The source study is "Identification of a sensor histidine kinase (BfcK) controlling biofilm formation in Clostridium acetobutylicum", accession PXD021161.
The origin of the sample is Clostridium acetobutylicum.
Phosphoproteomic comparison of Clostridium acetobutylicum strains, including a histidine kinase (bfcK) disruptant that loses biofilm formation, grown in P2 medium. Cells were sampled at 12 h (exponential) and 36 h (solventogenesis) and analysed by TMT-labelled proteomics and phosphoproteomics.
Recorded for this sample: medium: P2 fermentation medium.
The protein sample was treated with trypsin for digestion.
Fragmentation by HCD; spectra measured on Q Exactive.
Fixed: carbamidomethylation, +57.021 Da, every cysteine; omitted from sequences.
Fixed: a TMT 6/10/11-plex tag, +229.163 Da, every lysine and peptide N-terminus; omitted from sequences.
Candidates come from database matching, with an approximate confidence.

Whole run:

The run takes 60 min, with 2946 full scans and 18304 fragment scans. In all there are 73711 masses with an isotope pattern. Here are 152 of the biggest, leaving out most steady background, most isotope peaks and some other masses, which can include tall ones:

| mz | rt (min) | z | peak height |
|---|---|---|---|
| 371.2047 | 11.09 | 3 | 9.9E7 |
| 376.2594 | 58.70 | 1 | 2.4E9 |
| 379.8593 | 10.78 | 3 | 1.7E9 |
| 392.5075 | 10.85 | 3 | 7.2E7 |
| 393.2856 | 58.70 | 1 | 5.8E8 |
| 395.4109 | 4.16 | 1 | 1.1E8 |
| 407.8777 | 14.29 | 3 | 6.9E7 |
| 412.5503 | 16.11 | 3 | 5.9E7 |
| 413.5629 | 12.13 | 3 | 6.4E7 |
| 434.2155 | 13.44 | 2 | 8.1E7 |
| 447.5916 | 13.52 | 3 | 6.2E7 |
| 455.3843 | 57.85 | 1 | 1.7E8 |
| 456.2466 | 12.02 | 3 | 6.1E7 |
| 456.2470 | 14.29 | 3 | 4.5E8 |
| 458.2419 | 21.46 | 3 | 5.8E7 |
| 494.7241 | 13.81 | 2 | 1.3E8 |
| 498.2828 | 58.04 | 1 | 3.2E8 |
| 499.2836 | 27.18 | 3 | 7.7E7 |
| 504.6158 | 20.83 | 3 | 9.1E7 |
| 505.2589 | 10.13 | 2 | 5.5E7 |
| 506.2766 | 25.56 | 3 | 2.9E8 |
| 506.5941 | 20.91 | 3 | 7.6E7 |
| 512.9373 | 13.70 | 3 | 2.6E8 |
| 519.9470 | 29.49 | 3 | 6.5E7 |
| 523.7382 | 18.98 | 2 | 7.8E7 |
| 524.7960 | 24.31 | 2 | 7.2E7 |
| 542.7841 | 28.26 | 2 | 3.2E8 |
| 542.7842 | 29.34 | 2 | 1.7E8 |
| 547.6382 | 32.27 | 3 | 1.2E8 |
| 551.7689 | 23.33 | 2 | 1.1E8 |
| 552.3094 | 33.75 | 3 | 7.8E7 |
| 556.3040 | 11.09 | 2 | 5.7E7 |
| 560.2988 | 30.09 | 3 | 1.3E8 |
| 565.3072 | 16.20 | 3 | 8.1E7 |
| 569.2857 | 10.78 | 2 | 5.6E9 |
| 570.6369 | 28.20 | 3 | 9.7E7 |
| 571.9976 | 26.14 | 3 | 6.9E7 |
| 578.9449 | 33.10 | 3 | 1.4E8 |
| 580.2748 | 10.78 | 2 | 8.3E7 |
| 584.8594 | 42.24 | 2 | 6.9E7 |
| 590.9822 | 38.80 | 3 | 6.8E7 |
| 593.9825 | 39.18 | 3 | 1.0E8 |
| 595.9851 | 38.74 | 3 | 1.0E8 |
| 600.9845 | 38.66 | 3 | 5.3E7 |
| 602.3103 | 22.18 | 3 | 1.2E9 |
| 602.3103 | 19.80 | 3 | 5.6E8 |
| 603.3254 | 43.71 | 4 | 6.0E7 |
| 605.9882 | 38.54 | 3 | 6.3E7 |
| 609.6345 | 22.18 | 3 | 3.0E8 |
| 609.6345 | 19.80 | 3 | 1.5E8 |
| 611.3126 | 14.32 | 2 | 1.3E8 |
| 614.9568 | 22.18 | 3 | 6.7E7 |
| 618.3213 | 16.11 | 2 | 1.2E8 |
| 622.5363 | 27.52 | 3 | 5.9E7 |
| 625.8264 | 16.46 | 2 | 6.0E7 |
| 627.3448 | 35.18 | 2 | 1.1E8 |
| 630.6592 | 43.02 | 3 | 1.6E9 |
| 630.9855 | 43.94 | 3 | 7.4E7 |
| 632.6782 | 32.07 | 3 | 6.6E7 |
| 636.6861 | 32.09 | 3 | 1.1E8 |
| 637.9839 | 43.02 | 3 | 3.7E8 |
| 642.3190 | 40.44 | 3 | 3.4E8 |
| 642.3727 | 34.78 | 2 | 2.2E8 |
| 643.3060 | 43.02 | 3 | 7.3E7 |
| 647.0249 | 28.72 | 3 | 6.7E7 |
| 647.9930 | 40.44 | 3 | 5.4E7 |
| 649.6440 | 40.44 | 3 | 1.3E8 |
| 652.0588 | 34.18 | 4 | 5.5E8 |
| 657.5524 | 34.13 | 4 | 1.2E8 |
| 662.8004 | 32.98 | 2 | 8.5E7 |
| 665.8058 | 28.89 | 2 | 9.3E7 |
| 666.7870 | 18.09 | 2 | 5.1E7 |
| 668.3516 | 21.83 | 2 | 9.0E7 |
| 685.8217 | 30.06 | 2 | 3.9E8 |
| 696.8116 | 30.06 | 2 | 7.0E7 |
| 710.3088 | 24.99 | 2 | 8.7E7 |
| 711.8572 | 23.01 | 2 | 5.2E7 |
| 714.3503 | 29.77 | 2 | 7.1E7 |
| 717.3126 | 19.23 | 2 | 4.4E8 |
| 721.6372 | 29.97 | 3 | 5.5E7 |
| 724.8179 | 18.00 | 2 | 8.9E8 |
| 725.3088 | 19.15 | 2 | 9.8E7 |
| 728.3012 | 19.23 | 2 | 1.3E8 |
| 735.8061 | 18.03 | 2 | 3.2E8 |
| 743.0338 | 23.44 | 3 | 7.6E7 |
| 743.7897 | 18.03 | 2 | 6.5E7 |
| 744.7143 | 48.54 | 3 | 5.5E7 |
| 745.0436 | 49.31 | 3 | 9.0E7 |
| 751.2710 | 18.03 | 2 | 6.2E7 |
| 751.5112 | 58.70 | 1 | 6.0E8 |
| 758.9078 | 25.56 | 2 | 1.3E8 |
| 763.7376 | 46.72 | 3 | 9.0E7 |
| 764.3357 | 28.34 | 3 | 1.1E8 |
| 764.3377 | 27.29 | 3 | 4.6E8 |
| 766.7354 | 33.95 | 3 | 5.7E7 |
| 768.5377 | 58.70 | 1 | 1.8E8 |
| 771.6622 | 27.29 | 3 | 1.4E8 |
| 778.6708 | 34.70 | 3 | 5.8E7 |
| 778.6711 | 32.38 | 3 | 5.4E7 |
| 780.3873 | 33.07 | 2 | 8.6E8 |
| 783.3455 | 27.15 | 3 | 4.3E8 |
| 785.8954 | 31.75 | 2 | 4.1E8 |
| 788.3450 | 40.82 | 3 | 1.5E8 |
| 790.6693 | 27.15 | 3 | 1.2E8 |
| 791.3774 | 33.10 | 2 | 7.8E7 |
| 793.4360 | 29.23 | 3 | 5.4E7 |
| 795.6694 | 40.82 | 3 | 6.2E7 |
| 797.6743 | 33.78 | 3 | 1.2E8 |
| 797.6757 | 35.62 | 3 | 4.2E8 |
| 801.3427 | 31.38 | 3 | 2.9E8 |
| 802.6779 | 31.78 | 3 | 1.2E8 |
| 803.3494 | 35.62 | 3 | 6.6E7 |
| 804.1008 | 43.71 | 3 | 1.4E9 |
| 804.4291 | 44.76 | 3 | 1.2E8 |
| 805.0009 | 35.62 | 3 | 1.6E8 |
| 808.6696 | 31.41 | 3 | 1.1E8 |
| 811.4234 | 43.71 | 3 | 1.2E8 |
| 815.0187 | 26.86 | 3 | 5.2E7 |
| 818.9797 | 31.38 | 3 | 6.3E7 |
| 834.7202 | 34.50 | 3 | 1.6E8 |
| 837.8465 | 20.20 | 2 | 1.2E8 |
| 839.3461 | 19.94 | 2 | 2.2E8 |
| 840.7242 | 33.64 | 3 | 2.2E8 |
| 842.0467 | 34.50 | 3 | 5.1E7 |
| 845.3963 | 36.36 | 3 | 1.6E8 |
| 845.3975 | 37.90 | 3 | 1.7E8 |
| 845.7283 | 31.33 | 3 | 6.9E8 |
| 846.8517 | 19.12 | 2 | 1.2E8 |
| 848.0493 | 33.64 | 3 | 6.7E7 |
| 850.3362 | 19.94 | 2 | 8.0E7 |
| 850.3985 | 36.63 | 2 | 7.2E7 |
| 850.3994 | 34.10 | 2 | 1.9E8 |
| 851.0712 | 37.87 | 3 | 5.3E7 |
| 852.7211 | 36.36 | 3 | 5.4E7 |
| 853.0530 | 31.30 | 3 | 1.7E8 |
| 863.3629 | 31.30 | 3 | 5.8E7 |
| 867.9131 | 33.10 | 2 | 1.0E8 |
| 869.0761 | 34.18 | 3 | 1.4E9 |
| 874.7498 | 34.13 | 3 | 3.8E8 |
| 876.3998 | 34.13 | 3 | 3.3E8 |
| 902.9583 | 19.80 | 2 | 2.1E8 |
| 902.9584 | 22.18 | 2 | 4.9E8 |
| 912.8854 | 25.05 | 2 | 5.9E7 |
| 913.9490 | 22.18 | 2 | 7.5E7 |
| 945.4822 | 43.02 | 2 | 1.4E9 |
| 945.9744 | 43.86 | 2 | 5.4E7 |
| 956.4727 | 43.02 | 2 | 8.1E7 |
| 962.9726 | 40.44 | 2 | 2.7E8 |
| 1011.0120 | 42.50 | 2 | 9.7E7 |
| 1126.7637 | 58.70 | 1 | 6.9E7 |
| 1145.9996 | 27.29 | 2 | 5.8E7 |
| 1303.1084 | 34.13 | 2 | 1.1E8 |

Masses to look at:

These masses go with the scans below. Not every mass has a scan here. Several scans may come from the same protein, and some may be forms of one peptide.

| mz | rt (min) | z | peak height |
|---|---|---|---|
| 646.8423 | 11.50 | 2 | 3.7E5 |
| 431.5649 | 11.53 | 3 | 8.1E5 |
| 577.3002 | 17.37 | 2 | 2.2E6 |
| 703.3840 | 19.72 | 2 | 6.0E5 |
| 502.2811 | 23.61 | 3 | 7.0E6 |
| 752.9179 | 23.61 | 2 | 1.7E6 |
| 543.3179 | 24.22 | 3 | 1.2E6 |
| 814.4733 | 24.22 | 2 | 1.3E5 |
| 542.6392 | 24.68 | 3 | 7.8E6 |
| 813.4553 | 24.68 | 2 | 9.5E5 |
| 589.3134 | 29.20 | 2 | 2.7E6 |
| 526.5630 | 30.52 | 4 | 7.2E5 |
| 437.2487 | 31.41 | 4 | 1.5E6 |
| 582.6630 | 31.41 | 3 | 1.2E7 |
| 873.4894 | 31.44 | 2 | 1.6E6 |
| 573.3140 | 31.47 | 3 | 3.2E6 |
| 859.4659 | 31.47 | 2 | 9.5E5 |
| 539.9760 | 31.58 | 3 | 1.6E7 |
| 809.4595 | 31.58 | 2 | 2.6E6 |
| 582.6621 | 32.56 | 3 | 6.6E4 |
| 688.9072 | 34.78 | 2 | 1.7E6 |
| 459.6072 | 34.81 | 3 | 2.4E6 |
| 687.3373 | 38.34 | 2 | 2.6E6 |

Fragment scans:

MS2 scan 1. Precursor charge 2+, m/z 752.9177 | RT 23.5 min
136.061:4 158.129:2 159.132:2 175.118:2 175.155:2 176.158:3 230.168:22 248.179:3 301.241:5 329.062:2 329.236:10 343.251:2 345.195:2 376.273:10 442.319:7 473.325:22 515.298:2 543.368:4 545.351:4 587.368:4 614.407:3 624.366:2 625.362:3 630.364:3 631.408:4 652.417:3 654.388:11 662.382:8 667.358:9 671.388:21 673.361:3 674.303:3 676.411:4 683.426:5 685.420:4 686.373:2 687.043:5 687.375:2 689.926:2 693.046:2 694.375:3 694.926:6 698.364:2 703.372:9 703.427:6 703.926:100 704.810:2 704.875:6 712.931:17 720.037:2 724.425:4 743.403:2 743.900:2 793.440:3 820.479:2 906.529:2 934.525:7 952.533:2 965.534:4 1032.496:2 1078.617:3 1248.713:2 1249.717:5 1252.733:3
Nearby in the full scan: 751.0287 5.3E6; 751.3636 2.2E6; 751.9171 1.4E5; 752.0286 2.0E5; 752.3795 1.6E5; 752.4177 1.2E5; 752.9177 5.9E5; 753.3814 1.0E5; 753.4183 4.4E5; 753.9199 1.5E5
First choice: VITAS[Phospho]HNPK [very high]
What each peak is: y1 376.273, y2 473.325, y3 587.368, y4 724.425, b1 329.236, b2 442.319, b3 543.368, b4 614.407, b7 1032.496, y5-H3PO4 793.440, y7-H3PO4 965.534, y8-H3PO4 1078.617, b5-H3PO4 683.426, b6-H3PO4 820.479, b7-H3PO4 934.525, a1 301.241, prec-H3PO4++ 703.926, intact tag 230.168

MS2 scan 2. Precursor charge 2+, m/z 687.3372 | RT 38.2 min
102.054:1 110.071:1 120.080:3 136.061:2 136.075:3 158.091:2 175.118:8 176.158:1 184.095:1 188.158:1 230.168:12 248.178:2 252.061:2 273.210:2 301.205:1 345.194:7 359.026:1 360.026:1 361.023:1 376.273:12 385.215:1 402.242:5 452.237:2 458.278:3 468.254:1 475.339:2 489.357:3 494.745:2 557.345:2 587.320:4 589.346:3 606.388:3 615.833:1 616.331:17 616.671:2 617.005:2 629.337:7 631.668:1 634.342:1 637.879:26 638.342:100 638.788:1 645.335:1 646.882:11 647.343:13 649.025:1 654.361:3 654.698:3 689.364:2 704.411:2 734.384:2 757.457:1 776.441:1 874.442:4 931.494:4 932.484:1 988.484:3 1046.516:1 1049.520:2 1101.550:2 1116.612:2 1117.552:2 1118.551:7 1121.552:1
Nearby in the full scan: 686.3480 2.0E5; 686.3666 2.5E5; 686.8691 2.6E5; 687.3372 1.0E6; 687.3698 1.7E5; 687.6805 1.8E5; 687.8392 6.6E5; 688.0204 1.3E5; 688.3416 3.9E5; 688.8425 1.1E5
First choice: DLEFGT[Phospho]GGLR [very high]
What each peak is: y1 175.118, y4 402.242, b1 345.194, b2 458.278, b3 587.320, b4 734.384, y1-NH3 158.091, y4-NH3 385.215, y7-H3PO4 689.364, y9-H3PO4 931.494, b6-H3PO4 874.442, b8-H3PO4 988.484, prec-H3PO4++ 638.342, imm E 102.054, imm F 120.080, intact tag 230.168

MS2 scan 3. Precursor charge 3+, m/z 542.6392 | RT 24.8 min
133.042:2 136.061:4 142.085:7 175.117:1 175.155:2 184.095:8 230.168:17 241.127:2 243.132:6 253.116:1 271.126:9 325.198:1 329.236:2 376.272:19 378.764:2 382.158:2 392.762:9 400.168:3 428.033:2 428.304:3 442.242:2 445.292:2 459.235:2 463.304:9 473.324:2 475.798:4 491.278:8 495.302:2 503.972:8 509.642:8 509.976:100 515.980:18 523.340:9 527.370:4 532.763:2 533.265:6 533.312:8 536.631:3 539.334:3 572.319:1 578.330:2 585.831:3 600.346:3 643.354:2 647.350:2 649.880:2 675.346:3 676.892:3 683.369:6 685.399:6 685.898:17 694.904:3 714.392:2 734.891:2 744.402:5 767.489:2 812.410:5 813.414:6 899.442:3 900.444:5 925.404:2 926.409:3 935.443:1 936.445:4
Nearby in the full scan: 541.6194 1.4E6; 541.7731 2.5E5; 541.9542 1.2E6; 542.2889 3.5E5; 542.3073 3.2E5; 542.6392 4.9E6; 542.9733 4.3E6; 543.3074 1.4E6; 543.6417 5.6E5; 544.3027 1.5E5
First choice: VVVTRPS[Phospho]DSK [very high]
What each peak is: y1 376.272, y2 463.304, y3 578.330, b1 329.236, b2 428.304, b3 527.370, b5++ 392.762, y2-H2O 445.292, y4-H3PO4 647.350, y5-H3PO4 744.402, y9-H3PO4++ 600.346, b5-NH3 767.489, b7-H3PO4++ 475.798, b8-H3PO4++ 533.312, prec-H3PO4+++ 509.976, prec-H2O+++ 536.631, intact tag 230.168

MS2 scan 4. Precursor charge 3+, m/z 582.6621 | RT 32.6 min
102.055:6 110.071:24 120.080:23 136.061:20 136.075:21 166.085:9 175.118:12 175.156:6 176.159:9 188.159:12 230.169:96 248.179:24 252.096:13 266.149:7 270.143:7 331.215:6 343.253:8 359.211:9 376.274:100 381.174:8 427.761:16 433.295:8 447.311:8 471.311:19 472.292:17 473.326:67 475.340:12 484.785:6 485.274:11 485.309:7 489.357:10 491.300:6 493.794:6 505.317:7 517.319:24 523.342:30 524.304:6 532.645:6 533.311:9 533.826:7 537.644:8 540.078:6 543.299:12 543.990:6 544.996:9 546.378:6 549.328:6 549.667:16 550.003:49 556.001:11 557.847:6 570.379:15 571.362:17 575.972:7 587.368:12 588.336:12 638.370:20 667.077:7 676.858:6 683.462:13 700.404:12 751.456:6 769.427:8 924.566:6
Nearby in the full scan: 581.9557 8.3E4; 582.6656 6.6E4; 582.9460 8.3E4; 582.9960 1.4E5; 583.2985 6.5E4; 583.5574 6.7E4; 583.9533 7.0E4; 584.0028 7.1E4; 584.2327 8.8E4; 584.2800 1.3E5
Relative to scan 1, this peptide measures about 241.14 Da heavier. Recurring here: scan 1's y1, y2 and y3. Moved by the same mass: that scan's b1 to 570.379 (b4 here), b2 to 683.462 (b5 here).
First choice: AGIVITAS[Phospho]HNPK [moderate]; AGIVIT[Phospho]ASHNPK [very low]
Positional isomers that this scan does not fully resolve.
What each peak is (best match): y1 376.274, y2 473.326, y3 587.368, b3 471.311, b4 570.379, b5 683.462, b8-H3PO4 924.566, b10-H3PO4++ 588.336, prec-H3PO4+++ 550.003, imm H 110.071, intact tag 230.169

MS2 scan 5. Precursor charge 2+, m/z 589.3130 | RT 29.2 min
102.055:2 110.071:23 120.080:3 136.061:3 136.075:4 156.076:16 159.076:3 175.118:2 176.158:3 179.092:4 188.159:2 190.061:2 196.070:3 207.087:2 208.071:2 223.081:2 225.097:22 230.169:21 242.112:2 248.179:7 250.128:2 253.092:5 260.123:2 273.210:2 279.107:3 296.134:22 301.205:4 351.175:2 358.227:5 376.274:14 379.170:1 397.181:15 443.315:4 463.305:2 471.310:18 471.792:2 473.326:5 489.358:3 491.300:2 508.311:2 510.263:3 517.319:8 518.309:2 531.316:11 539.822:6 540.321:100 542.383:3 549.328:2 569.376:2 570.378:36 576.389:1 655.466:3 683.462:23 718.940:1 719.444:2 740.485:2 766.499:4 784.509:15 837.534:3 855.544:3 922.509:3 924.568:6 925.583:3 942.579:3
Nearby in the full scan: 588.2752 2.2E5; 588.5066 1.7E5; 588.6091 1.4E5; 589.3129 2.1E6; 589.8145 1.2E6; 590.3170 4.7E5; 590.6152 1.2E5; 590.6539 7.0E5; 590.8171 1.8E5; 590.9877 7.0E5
First choice: AGIVITAS[Phospho]H [very high]
What each peak is: y1 156.076, b1 301.205, b2 358.227, b3 471.310, b4 570.378, b5 683.462, b6 784.509, b7 855.544, y2-H3PO4 225.097, y3-H3PO4 296.134, y4-H3PO4 397.181, y5-H3PO4 510.263, b6-H2O 766.499, b7-H2O 837.534, b8-H3PO4 924.568, a1 273.210, a3 443.315, a4 542.383, a5 655.466, prec-H3PO4++ 540.321, imm H 110.071, intact tag 230.169

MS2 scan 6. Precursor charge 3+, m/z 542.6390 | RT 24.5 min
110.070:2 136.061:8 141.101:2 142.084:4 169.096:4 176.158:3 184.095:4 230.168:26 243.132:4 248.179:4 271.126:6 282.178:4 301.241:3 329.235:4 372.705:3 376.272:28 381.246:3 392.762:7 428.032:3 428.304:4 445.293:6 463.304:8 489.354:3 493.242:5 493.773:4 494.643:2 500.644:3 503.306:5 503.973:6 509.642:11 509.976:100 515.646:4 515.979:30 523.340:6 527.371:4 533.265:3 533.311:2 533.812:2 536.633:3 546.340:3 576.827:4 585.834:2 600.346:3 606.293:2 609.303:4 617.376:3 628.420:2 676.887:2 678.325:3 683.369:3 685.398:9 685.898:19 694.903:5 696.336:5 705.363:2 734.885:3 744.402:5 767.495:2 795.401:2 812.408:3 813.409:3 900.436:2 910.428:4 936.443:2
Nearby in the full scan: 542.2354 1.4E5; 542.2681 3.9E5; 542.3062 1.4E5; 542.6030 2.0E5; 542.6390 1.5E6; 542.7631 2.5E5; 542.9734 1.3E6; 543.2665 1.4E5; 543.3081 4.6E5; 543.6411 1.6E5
The same precursor as scan 3 and at about the same time. Recurring here: that scan's b1, b2, b3, b5++, y1 and y2.
First choice: VVVTRPS[Phospho]DSK [high]
What each peak is: y1 376.272, y2 463.304, b1 329.235, b2 428.304, b3 527.371, b4 628.420, b5++ 392.762, y2-H2O 445.293, y5-H3PO4 744.402, y5-H3PO4++ 372.705, y9-H3PO4++ 600.346, b5-NH3 767.495, b8-H3PO4++ 533.311, b9-H3PO4++ 576.827, a1 301.241, prec-H3PO4+++ 509.976, prec-H2O+++ 536.633, intact tag 230.168, b8-H3PO4++ isotope 533.812

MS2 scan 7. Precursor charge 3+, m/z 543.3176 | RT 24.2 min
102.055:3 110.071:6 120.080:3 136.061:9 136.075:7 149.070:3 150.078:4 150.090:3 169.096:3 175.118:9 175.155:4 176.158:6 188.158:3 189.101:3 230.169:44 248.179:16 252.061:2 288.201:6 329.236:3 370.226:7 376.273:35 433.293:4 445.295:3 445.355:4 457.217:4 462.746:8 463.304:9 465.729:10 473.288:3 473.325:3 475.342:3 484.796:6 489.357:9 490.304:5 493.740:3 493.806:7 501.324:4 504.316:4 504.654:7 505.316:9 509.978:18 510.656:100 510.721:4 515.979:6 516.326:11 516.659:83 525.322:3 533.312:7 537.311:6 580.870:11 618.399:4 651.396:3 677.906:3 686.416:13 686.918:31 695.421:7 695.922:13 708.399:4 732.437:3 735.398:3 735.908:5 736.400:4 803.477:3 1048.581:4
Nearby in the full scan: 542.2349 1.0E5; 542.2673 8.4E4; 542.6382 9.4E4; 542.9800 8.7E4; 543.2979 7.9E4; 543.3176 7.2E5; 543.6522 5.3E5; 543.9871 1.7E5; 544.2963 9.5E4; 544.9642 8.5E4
First choice: GT[Phospho]KGQLEK [very high]
What each peak is: y1 376.273, y2 505.316, y3 618.399, y5 803.477, y6++ 580.870, b2-H3PO4 370.226, prec-H3PO4+++ 510.656, prec-H2O+++ 537.311, imm E 102.055, intact tag 230.169

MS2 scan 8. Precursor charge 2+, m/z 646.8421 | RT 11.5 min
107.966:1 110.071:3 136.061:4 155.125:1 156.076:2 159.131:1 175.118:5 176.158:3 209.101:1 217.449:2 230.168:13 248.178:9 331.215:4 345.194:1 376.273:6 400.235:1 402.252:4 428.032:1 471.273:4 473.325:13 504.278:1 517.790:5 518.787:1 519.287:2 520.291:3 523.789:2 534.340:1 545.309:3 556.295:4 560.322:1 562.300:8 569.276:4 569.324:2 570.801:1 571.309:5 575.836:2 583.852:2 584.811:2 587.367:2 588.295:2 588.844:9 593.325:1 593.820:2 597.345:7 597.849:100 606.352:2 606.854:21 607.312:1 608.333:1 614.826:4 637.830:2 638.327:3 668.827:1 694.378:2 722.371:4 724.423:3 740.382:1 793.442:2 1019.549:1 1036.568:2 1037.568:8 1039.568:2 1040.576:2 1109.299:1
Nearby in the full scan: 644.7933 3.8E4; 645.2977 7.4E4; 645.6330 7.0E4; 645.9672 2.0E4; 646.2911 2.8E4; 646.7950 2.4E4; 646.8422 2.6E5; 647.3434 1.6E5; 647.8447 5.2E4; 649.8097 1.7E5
Relative to scan 1, the neutral mass is about 212.15 Da lighter. Shared peaks include that scan's y1, y2, y3 and y4. Moved by the same mass: scan 1's b3 to 331.215 (b1 here), b4 to 402.252 (b2 here).
First choice: TAS[Phospho]HNPK [very high]
What each peak is: y1 376.273, y2 473.325, y3 587.367, y4 724.423, b1 331.215, b2 402.252, y5-H3PO4 793.442, b3-H3PO4 471.273, b4-H3PO4 608.333, b5-H3PO4 722.371, prec-H3PO4++ 597.849, prec-H2O++ 637.830, prec-NH3++ 638.327, imm H 110.071, intact tag 230.168

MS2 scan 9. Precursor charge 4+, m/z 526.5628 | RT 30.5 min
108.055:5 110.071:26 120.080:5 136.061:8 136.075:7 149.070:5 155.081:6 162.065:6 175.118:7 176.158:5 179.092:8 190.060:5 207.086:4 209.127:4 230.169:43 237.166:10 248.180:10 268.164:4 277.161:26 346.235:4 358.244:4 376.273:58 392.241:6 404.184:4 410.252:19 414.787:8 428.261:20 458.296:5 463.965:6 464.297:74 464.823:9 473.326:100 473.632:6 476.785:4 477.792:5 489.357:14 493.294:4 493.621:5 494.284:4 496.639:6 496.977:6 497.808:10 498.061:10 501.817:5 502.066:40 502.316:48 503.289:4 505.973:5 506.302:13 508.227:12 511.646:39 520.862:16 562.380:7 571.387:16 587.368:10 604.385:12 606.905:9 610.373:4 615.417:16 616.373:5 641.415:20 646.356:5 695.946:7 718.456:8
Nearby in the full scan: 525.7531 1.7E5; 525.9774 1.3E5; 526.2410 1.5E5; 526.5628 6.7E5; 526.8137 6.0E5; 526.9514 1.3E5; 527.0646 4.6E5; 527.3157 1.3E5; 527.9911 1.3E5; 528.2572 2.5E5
Relative to scan 1, the neutral mass is about 598.40 Da heavier. Recurring here: that scan's y1, y2 and y3.
First choice: KAGIVITAS[Phospho]HNPK [moderate]; KAGIVIT[Phospho]ASHNPK [very low]
Positional isomers that this scan does not fully resolve.
What each peak is (best match): y1 376.273, y2 473.326, y2++ 237.166, y3 587.368, b3++ 358.244, b4++ 414.787, b6++ 520.862, b7++ 571.387, b8++ 606.905, b7-H2O++ 562.380, b9-H3PO4++ 641.415, prec-H3PO4++++ 502.066, imm H 110.071, intact tag 230.169, prec-H3PO4++++ isotope 502.316

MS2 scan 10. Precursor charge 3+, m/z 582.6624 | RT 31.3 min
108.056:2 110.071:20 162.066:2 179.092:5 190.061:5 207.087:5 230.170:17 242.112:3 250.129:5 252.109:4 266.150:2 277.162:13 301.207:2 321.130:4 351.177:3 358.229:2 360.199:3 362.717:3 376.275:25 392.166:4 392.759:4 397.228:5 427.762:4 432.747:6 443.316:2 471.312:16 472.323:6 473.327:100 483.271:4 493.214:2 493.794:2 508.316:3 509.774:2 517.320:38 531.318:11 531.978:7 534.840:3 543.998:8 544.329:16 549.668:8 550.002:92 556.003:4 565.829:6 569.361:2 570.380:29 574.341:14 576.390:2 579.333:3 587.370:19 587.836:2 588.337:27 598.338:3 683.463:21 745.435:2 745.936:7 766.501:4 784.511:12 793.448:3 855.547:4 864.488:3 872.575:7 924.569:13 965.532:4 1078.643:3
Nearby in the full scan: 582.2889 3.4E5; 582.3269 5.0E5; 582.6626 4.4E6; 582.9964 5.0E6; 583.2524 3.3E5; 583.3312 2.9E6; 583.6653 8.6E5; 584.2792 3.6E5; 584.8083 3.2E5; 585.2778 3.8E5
Against scan 1, the neutral mass is about 241.14 Da heavier. Shared peaks include scan 1's y1, y2 and y3. Moved by the same mass: that scan's b1 to 570.380 (b4 here), b2 to 683.463 (b5 here), b3 to 784.511 (b6 here), b4 to 855.547 (b7 here).
First choice: AGIVITAS[Phospho]HNPK [very high]
What each peak is: y1 376.275, y2 473.327, y3 587.370, y4++ 362.717, b1 301.207, b2 358.229, b3 471.312, b4 570.380, b5 683.463, b6 784.511, b7 855.547, y3-H2O 569.361, y5-H3PO4 793.448, y5-H3PO4++ 397.228, y6-H3PO4 864.488, y6-H3PO4++ 432.747, y7-H3PO4 965.532, y7-H3PO4++ 483.271, b6-H2O 766.501, b8-H3PO4 924.569, b9-H3PO4++ 531.318, b10-H3PO4++ 588.337, a3 443.316, prec-H3PO4+++ 550.002, internal HN 252.109, imm H 110.071, intact tag 230.170

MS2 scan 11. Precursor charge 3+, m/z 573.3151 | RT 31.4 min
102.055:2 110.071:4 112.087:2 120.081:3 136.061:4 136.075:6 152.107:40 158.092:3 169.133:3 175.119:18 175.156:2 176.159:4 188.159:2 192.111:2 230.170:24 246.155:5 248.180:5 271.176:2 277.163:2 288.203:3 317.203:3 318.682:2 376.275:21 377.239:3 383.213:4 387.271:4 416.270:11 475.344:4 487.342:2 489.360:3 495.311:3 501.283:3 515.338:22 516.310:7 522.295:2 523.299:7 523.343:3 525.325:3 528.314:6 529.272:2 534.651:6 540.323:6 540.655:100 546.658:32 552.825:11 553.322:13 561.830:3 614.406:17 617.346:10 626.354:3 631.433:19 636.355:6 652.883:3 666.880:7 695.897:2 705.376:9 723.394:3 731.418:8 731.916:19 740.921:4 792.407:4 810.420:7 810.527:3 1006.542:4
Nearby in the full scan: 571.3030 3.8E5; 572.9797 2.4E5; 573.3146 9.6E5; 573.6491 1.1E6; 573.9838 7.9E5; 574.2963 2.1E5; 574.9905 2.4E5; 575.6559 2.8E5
First choice: GIKYS[Phospho]DEVIR [very high]
What each peak is: y1 175.119, y2 288.203, y3 387.271, y4 516.310, y1-NH3 158.092, y2-NH3 271.176, b5-H3PO4++ 495.311, b6-H3PO4++ 552.825, b7-H3PO4++ 617.346, b8-H3PO4++ 666.880, prec-H3PO4+++ 540.655, imm E 102.055, imm R-NH3 112.087, imm Y 136.075, intact tag 230.170, b6-H3PO4++ isotope 553.322

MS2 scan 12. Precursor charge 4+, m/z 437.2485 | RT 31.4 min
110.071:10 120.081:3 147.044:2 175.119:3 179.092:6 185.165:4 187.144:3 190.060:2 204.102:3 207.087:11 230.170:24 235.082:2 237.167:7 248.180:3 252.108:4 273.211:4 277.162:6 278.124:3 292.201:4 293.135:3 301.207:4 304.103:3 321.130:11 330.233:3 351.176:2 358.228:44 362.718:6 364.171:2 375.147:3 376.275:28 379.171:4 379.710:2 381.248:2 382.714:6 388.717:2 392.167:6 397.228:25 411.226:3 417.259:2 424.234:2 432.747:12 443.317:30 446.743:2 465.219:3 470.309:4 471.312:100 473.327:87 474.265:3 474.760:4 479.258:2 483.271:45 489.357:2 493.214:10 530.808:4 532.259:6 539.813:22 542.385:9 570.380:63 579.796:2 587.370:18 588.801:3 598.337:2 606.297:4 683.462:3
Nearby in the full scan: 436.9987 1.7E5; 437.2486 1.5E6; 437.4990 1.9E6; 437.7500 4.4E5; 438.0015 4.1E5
Same neutral mass as scan 10, at another charge and at about the same time. Shared peaks include that scan's b2, b3, b4, b5, y1, y2, y3 and y4++.
First choice: AGIVITAS[Phospho]HNPK [very high]
What each peak is: y1 376.275, y2 473.327, y2++ 237.167, y3 587.370, y4++ 362.718, y7++ 532.259, y8++ 588.801, b1 301.207, b2 358.228, b3 471.312, b4 570.380, b5 683.462, y5-H3PO4++ 397.228, y7-H3PO4++ 483.271, y8-H3PO4++ 539.813, y8-H2O++ 579.796, a1 273.211, a2 330.233, a3 443.317, a4 542.385, prec-H2O++++ 432.747, internal HN 252.108, imm H 110.071, intact tag 230.170

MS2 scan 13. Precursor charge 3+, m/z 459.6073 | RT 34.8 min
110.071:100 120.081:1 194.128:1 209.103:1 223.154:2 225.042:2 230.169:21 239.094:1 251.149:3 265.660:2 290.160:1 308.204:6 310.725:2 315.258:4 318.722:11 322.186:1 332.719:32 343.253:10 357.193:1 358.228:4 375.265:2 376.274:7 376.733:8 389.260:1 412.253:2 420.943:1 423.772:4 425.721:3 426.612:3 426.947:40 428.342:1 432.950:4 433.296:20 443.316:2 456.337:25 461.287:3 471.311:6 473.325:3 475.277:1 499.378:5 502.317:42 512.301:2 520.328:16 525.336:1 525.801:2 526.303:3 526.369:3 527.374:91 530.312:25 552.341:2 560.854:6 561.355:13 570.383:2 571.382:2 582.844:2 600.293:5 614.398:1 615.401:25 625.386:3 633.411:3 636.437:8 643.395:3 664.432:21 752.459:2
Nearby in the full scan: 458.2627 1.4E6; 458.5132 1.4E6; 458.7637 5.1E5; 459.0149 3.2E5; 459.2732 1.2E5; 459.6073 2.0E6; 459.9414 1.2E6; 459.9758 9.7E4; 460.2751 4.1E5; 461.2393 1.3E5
First choice: ILAHIS[Phospho]GK [very high]
What each peak is: y1 376.274, y2 433.296, y3 600.293, y4++ 357.193, y5++ 425.721, b1 343.253, b2 456.337, b3 527.374, b4 664.432, b4++ 332.719, b5++ 389.260, y3-H3PO4 502.317, y4-H3PO4 615.401, y4-H3PO4++ 308.204, y5-H3PO4 752.459, y5-H3PO4++ 376.733, y6-H3PO4++ 412.253, b6-H3PO4++ 423.772, a1 315.258, a2 428.342, a3 499.378, a4 636.437, prec-H3PO4+++ 426.947, internal AH 209.103, internal HI-CO 223.154, internal HI 251.149, internal LAH 322.186, imm H 110.071, intact tag 230.169

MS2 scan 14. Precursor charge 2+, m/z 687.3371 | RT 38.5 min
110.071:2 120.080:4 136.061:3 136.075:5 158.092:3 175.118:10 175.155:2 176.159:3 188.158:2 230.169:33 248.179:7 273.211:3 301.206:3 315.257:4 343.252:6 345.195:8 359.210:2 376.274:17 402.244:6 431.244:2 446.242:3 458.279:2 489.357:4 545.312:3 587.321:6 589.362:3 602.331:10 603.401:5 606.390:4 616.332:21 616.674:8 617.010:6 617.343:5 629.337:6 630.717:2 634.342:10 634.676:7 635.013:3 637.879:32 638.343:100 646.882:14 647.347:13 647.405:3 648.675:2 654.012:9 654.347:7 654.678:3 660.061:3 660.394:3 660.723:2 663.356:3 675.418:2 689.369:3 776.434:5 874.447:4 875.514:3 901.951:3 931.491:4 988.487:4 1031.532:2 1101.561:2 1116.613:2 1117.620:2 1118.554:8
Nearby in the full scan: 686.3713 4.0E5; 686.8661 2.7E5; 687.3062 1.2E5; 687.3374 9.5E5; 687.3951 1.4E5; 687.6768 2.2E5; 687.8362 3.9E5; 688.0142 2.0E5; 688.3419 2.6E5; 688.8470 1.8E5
The same precursor as scan 2 and at about the same time. The peaks in common include that scan's b1, b2, b3, y1 and y4.
First choice: DLEFGT[Phospho]GGLR [very high]
What each peak is: y1 175.118, y4 402.244, b1 345.195, b2 458.279, b3 587.321, y1-NH3 158.092, y7-H3PO4 689.369, y9-H3PO4 931.491, b6-H3PO4 874.447, b8-H3PO4 988.487, prec-H3PO4++ 638.343, imm F 120.080, intact tag 230.169

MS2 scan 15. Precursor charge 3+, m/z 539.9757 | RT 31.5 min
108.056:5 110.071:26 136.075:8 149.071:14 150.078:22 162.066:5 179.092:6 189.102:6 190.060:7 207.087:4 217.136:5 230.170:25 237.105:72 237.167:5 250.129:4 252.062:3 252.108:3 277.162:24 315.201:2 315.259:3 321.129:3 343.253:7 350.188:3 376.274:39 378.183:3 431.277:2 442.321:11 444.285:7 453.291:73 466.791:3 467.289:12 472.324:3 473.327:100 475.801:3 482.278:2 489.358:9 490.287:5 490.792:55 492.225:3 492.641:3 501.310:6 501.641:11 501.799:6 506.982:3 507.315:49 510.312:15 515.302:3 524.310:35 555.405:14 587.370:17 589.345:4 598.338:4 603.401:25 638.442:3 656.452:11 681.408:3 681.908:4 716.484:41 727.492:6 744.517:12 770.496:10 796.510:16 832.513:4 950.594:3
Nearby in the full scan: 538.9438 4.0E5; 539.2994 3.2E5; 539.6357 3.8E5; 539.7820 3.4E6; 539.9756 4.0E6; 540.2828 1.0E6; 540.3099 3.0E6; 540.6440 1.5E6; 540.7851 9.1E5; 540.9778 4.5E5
Compared with scan 1, this peptide measures about 113.08 Da heavier. Recurring here: scan 1's y1, y2 and y3. Moved by the same mass: that scan's b1 to 442.321 (b2 here), b2 to 555.405 (b3 here), b3 to 656.452 (b4 here), b4 to 727.492 (b5 here).
First choice: IVITAS[Phospho]HNPK [very high]
What each peak is: y1 376.274, y2 473.327, y2++ 237.167, y3 587.370, b1 343.253, b2 442.321, b3 555.405, b4 656.452, b5 727.492, y9-H3PO4++ 589.345, b4-H2O 638.442, b6-H3PO4 796.510, b7-H3PO4++ 467.289, b8-H3PO4++ 524.310, a1 315.259, prec-H3PO4+++ 507.315, imm H 110.071, intact tag 230.170

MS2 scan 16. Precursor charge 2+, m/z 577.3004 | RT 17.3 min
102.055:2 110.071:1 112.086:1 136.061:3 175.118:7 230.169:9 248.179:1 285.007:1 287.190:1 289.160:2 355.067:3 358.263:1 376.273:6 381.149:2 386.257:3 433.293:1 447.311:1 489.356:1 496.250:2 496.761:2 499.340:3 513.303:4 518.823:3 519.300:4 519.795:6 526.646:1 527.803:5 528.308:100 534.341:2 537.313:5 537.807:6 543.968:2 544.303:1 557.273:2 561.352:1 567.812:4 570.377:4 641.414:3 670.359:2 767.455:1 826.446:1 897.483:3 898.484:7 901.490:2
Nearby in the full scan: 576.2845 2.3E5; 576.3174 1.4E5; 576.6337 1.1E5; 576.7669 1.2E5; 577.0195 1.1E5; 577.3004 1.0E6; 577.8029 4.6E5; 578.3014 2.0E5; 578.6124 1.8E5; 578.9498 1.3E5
First choice: GVIAAGS[Phospho]NR [very high]
What each peak is: y1 175.118, y2 289.160, b1 287.190, b2 386.257, b3 499.340, b4 570.377, b5 641.414, y6-H3PO4 557.273, y7-H3PO4 670.359, b7-H3PO4 767.455, a2 358.263, prec-H3PO4++ 528.308, imm R-NH3 112.086, intact tag 230.169

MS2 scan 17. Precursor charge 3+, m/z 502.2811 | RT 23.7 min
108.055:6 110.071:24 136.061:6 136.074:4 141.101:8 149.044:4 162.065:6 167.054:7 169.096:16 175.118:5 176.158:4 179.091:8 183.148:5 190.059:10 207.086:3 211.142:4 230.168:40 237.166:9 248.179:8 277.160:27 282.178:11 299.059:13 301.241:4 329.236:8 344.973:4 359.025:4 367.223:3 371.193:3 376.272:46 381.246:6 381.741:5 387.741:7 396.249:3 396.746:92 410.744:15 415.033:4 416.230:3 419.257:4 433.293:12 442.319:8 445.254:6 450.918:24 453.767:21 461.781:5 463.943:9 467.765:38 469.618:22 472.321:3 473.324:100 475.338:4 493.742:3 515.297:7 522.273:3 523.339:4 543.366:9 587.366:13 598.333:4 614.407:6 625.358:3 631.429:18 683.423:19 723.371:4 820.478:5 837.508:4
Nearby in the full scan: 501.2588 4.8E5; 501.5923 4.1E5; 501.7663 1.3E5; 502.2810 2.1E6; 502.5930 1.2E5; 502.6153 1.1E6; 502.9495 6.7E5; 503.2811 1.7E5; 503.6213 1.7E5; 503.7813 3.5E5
The same neutral mass as scan 1, at another charge and at about the same time. The peaks in common include scan 1's b1, b2, b3, b4, y1, y2 and y3.
First choice: VITAS[Phospho]HNPK [very high]
What each peak is: y1 376.272, y2 473.324, y2++ 237.166, y3 587.366, b1 329.236, b2 442.319, b3 543.366, b4 614.407, b5-H3PO4 683.423, b6-H3PO4 820.478, b6-H3PO4++ 410.744, b7-H3PO4++ 467.765, a1 301.241, prec-H3PO4+++ 469.618, imm H 110.071, intact tag 230.168

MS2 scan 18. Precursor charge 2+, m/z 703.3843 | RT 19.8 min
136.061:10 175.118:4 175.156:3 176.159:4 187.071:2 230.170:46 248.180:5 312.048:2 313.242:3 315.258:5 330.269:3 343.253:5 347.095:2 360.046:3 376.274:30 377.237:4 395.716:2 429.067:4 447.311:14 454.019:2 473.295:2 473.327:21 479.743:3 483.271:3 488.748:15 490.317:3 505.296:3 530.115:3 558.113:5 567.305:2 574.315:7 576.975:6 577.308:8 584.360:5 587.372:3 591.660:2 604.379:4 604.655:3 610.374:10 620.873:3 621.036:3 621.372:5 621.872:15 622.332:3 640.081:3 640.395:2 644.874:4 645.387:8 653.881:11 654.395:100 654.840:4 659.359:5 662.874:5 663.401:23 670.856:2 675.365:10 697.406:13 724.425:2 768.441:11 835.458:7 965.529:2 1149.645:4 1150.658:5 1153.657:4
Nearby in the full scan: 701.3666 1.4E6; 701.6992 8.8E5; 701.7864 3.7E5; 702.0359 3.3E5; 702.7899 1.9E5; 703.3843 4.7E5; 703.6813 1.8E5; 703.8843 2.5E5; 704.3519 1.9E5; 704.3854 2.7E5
Relative to scan 1, this peptide measures about 99.07 Da lighter. Recurring here: scan 1's y1, y2, y3 and y4. Moved by the same mass: scan 1's b2 to 343.253 (b1 here).
First choice: ITAS[Phospho]HNPK [moderate]; IT[Phospho]ASHNPK [very low]
Positional isomers that this scan does not fully resolve.
What each peak is (best match): y1 376.274, y2 473.327, y3 587.372, y4 724.425, b1 343.253, y7-H3PO4 965.529, y7-H3PO4++ 483.271, b4-H3PO4 584.360, b6-H3PO4 835.458, a1 315.258, prec-H3PO4++ 654.395, intact tag 230.170

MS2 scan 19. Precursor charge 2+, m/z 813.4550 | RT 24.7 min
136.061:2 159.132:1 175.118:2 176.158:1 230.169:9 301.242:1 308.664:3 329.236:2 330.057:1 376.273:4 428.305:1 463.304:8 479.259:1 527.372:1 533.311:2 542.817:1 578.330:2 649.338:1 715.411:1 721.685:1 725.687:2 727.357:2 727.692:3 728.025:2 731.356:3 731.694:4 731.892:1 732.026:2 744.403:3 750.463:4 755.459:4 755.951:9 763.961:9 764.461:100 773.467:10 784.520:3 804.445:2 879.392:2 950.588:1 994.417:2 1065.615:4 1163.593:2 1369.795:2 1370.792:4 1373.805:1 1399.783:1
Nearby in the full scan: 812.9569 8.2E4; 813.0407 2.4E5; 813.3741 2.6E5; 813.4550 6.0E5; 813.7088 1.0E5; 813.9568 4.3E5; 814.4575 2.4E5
Same neutral mass as scan 6, in a different charge state and at about the same time. The peaks in common include scan 6's b1, b2, b3, y1 and y2.
First choice: VVVTRPS[Phospho]DSK [very high]
What each peak is: y1 376.273, y2 463.304, y3 578.330, y9++ 649.338, b1 329.236, b2 428.305, b3 527.372, b5 784.520, b8 1163.593, y5-H3PO4 744.403, b7-H3PO4 950.588, b8-H3PO4 1065.615, b8-H3PO4++ 533.311, a1 301.242, prec-H3PO4++ 764.461, prec-H2O++ 804.445, intact tag 230.169

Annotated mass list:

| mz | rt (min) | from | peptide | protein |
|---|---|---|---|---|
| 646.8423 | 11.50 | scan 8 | TAS[Phospho]HNPK | Phosphoglucomutase (Q97GM9) |
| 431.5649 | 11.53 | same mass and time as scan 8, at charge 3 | TAS[Phospho]HNPK | Phosphoglucomutase (Q97GM9) |
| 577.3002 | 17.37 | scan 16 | GVIAAGS[Phospho]NR | Phosphoglucomutase (Q97GM9) |
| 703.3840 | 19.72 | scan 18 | ITAS[Phospho]HNPK (site uncertain) | Phosphoglucomutase (Q97GM9) |
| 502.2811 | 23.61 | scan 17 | VITAS[Phospho]HNPK | Phosphoglucomutase (Q97GM9) |
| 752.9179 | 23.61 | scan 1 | VITAS[Phospho]HNPK | Phosphoglucomutase (Q97GM9) |
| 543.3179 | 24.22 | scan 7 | GT[Phospho]KGQLEK | rplF |
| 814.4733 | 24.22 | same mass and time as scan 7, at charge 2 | GT[Phospho]KGQLEK | rplF |
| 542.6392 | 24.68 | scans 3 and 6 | VVVTRPS[Phospho]DSK | rplF |
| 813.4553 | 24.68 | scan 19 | VVVTRPS[Phospho]DSK | rplF |
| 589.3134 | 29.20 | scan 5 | AGIVITAS[Phospho]H | Phosphoglucomutase (Q97GM9) |
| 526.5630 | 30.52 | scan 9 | KAGIVITAS[Phospho]HNPK (site uncertain) | Phosphoglucomutase (Q97GM9) |
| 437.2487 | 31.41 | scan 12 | AGIVITAS[Phospho]HNPK | Phosphoglucomutase (Q97GM9) |
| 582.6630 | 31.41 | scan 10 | AGIVITAS[Phospho]HNPK | Phosphoglucomutase (Q97GM9) |
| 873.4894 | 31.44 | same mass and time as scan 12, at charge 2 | AGIVITAS[Phospho]HNPK | Phosphoglucomutase (Q97GM9) |
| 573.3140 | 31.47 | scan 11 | GIKYS[Phospho]DEVIR | rplF |
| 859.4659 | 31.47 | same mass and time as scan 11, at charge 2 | GIKYS[Phospho]DEVIR | rplF |
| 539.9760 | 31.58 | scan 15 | IVITAS[Phospho]HNPK | Phosphoglucomutase (Q97GM9) |
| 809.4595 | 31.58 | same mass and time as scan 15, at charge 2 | IVITAS[Phospho]HNPK | Phosphoglucomutase (Q97GM9) |
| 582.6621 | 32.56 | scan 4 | AGIVITAS[Phospho]HNPK (site uncertain) | Phosphoglucomutase (Q97GM9) |
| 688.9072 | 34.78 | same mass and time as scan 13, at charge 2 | ILAHIS[Phospho]GK | infA |
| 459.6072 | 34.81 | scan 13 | ILAHIS[Phospho]GK | infA |
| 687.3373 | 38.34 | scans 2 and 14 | DLEFGT[Phospho]GGLR | Phosphoglucomutase (Q97GM9) |

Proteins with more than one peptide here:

- Scans 1, 2, 4, 5, 8, 9, 10, 12, 14, 15, 16, 17 and 18: 9 peptides of Phosphoglucomutase (CA_C2337, Q97GM9). These scans cover residues 40-58 and 134-146 of its 575 residues.
- Scans 3, 6, 7, 11 and 19: 3 peptides of Large ribosomal subunit protein uL6 (rplF, Q97EJ3). These scans cover residues 29-36, 51-60 and 162-171 of its 179 residues.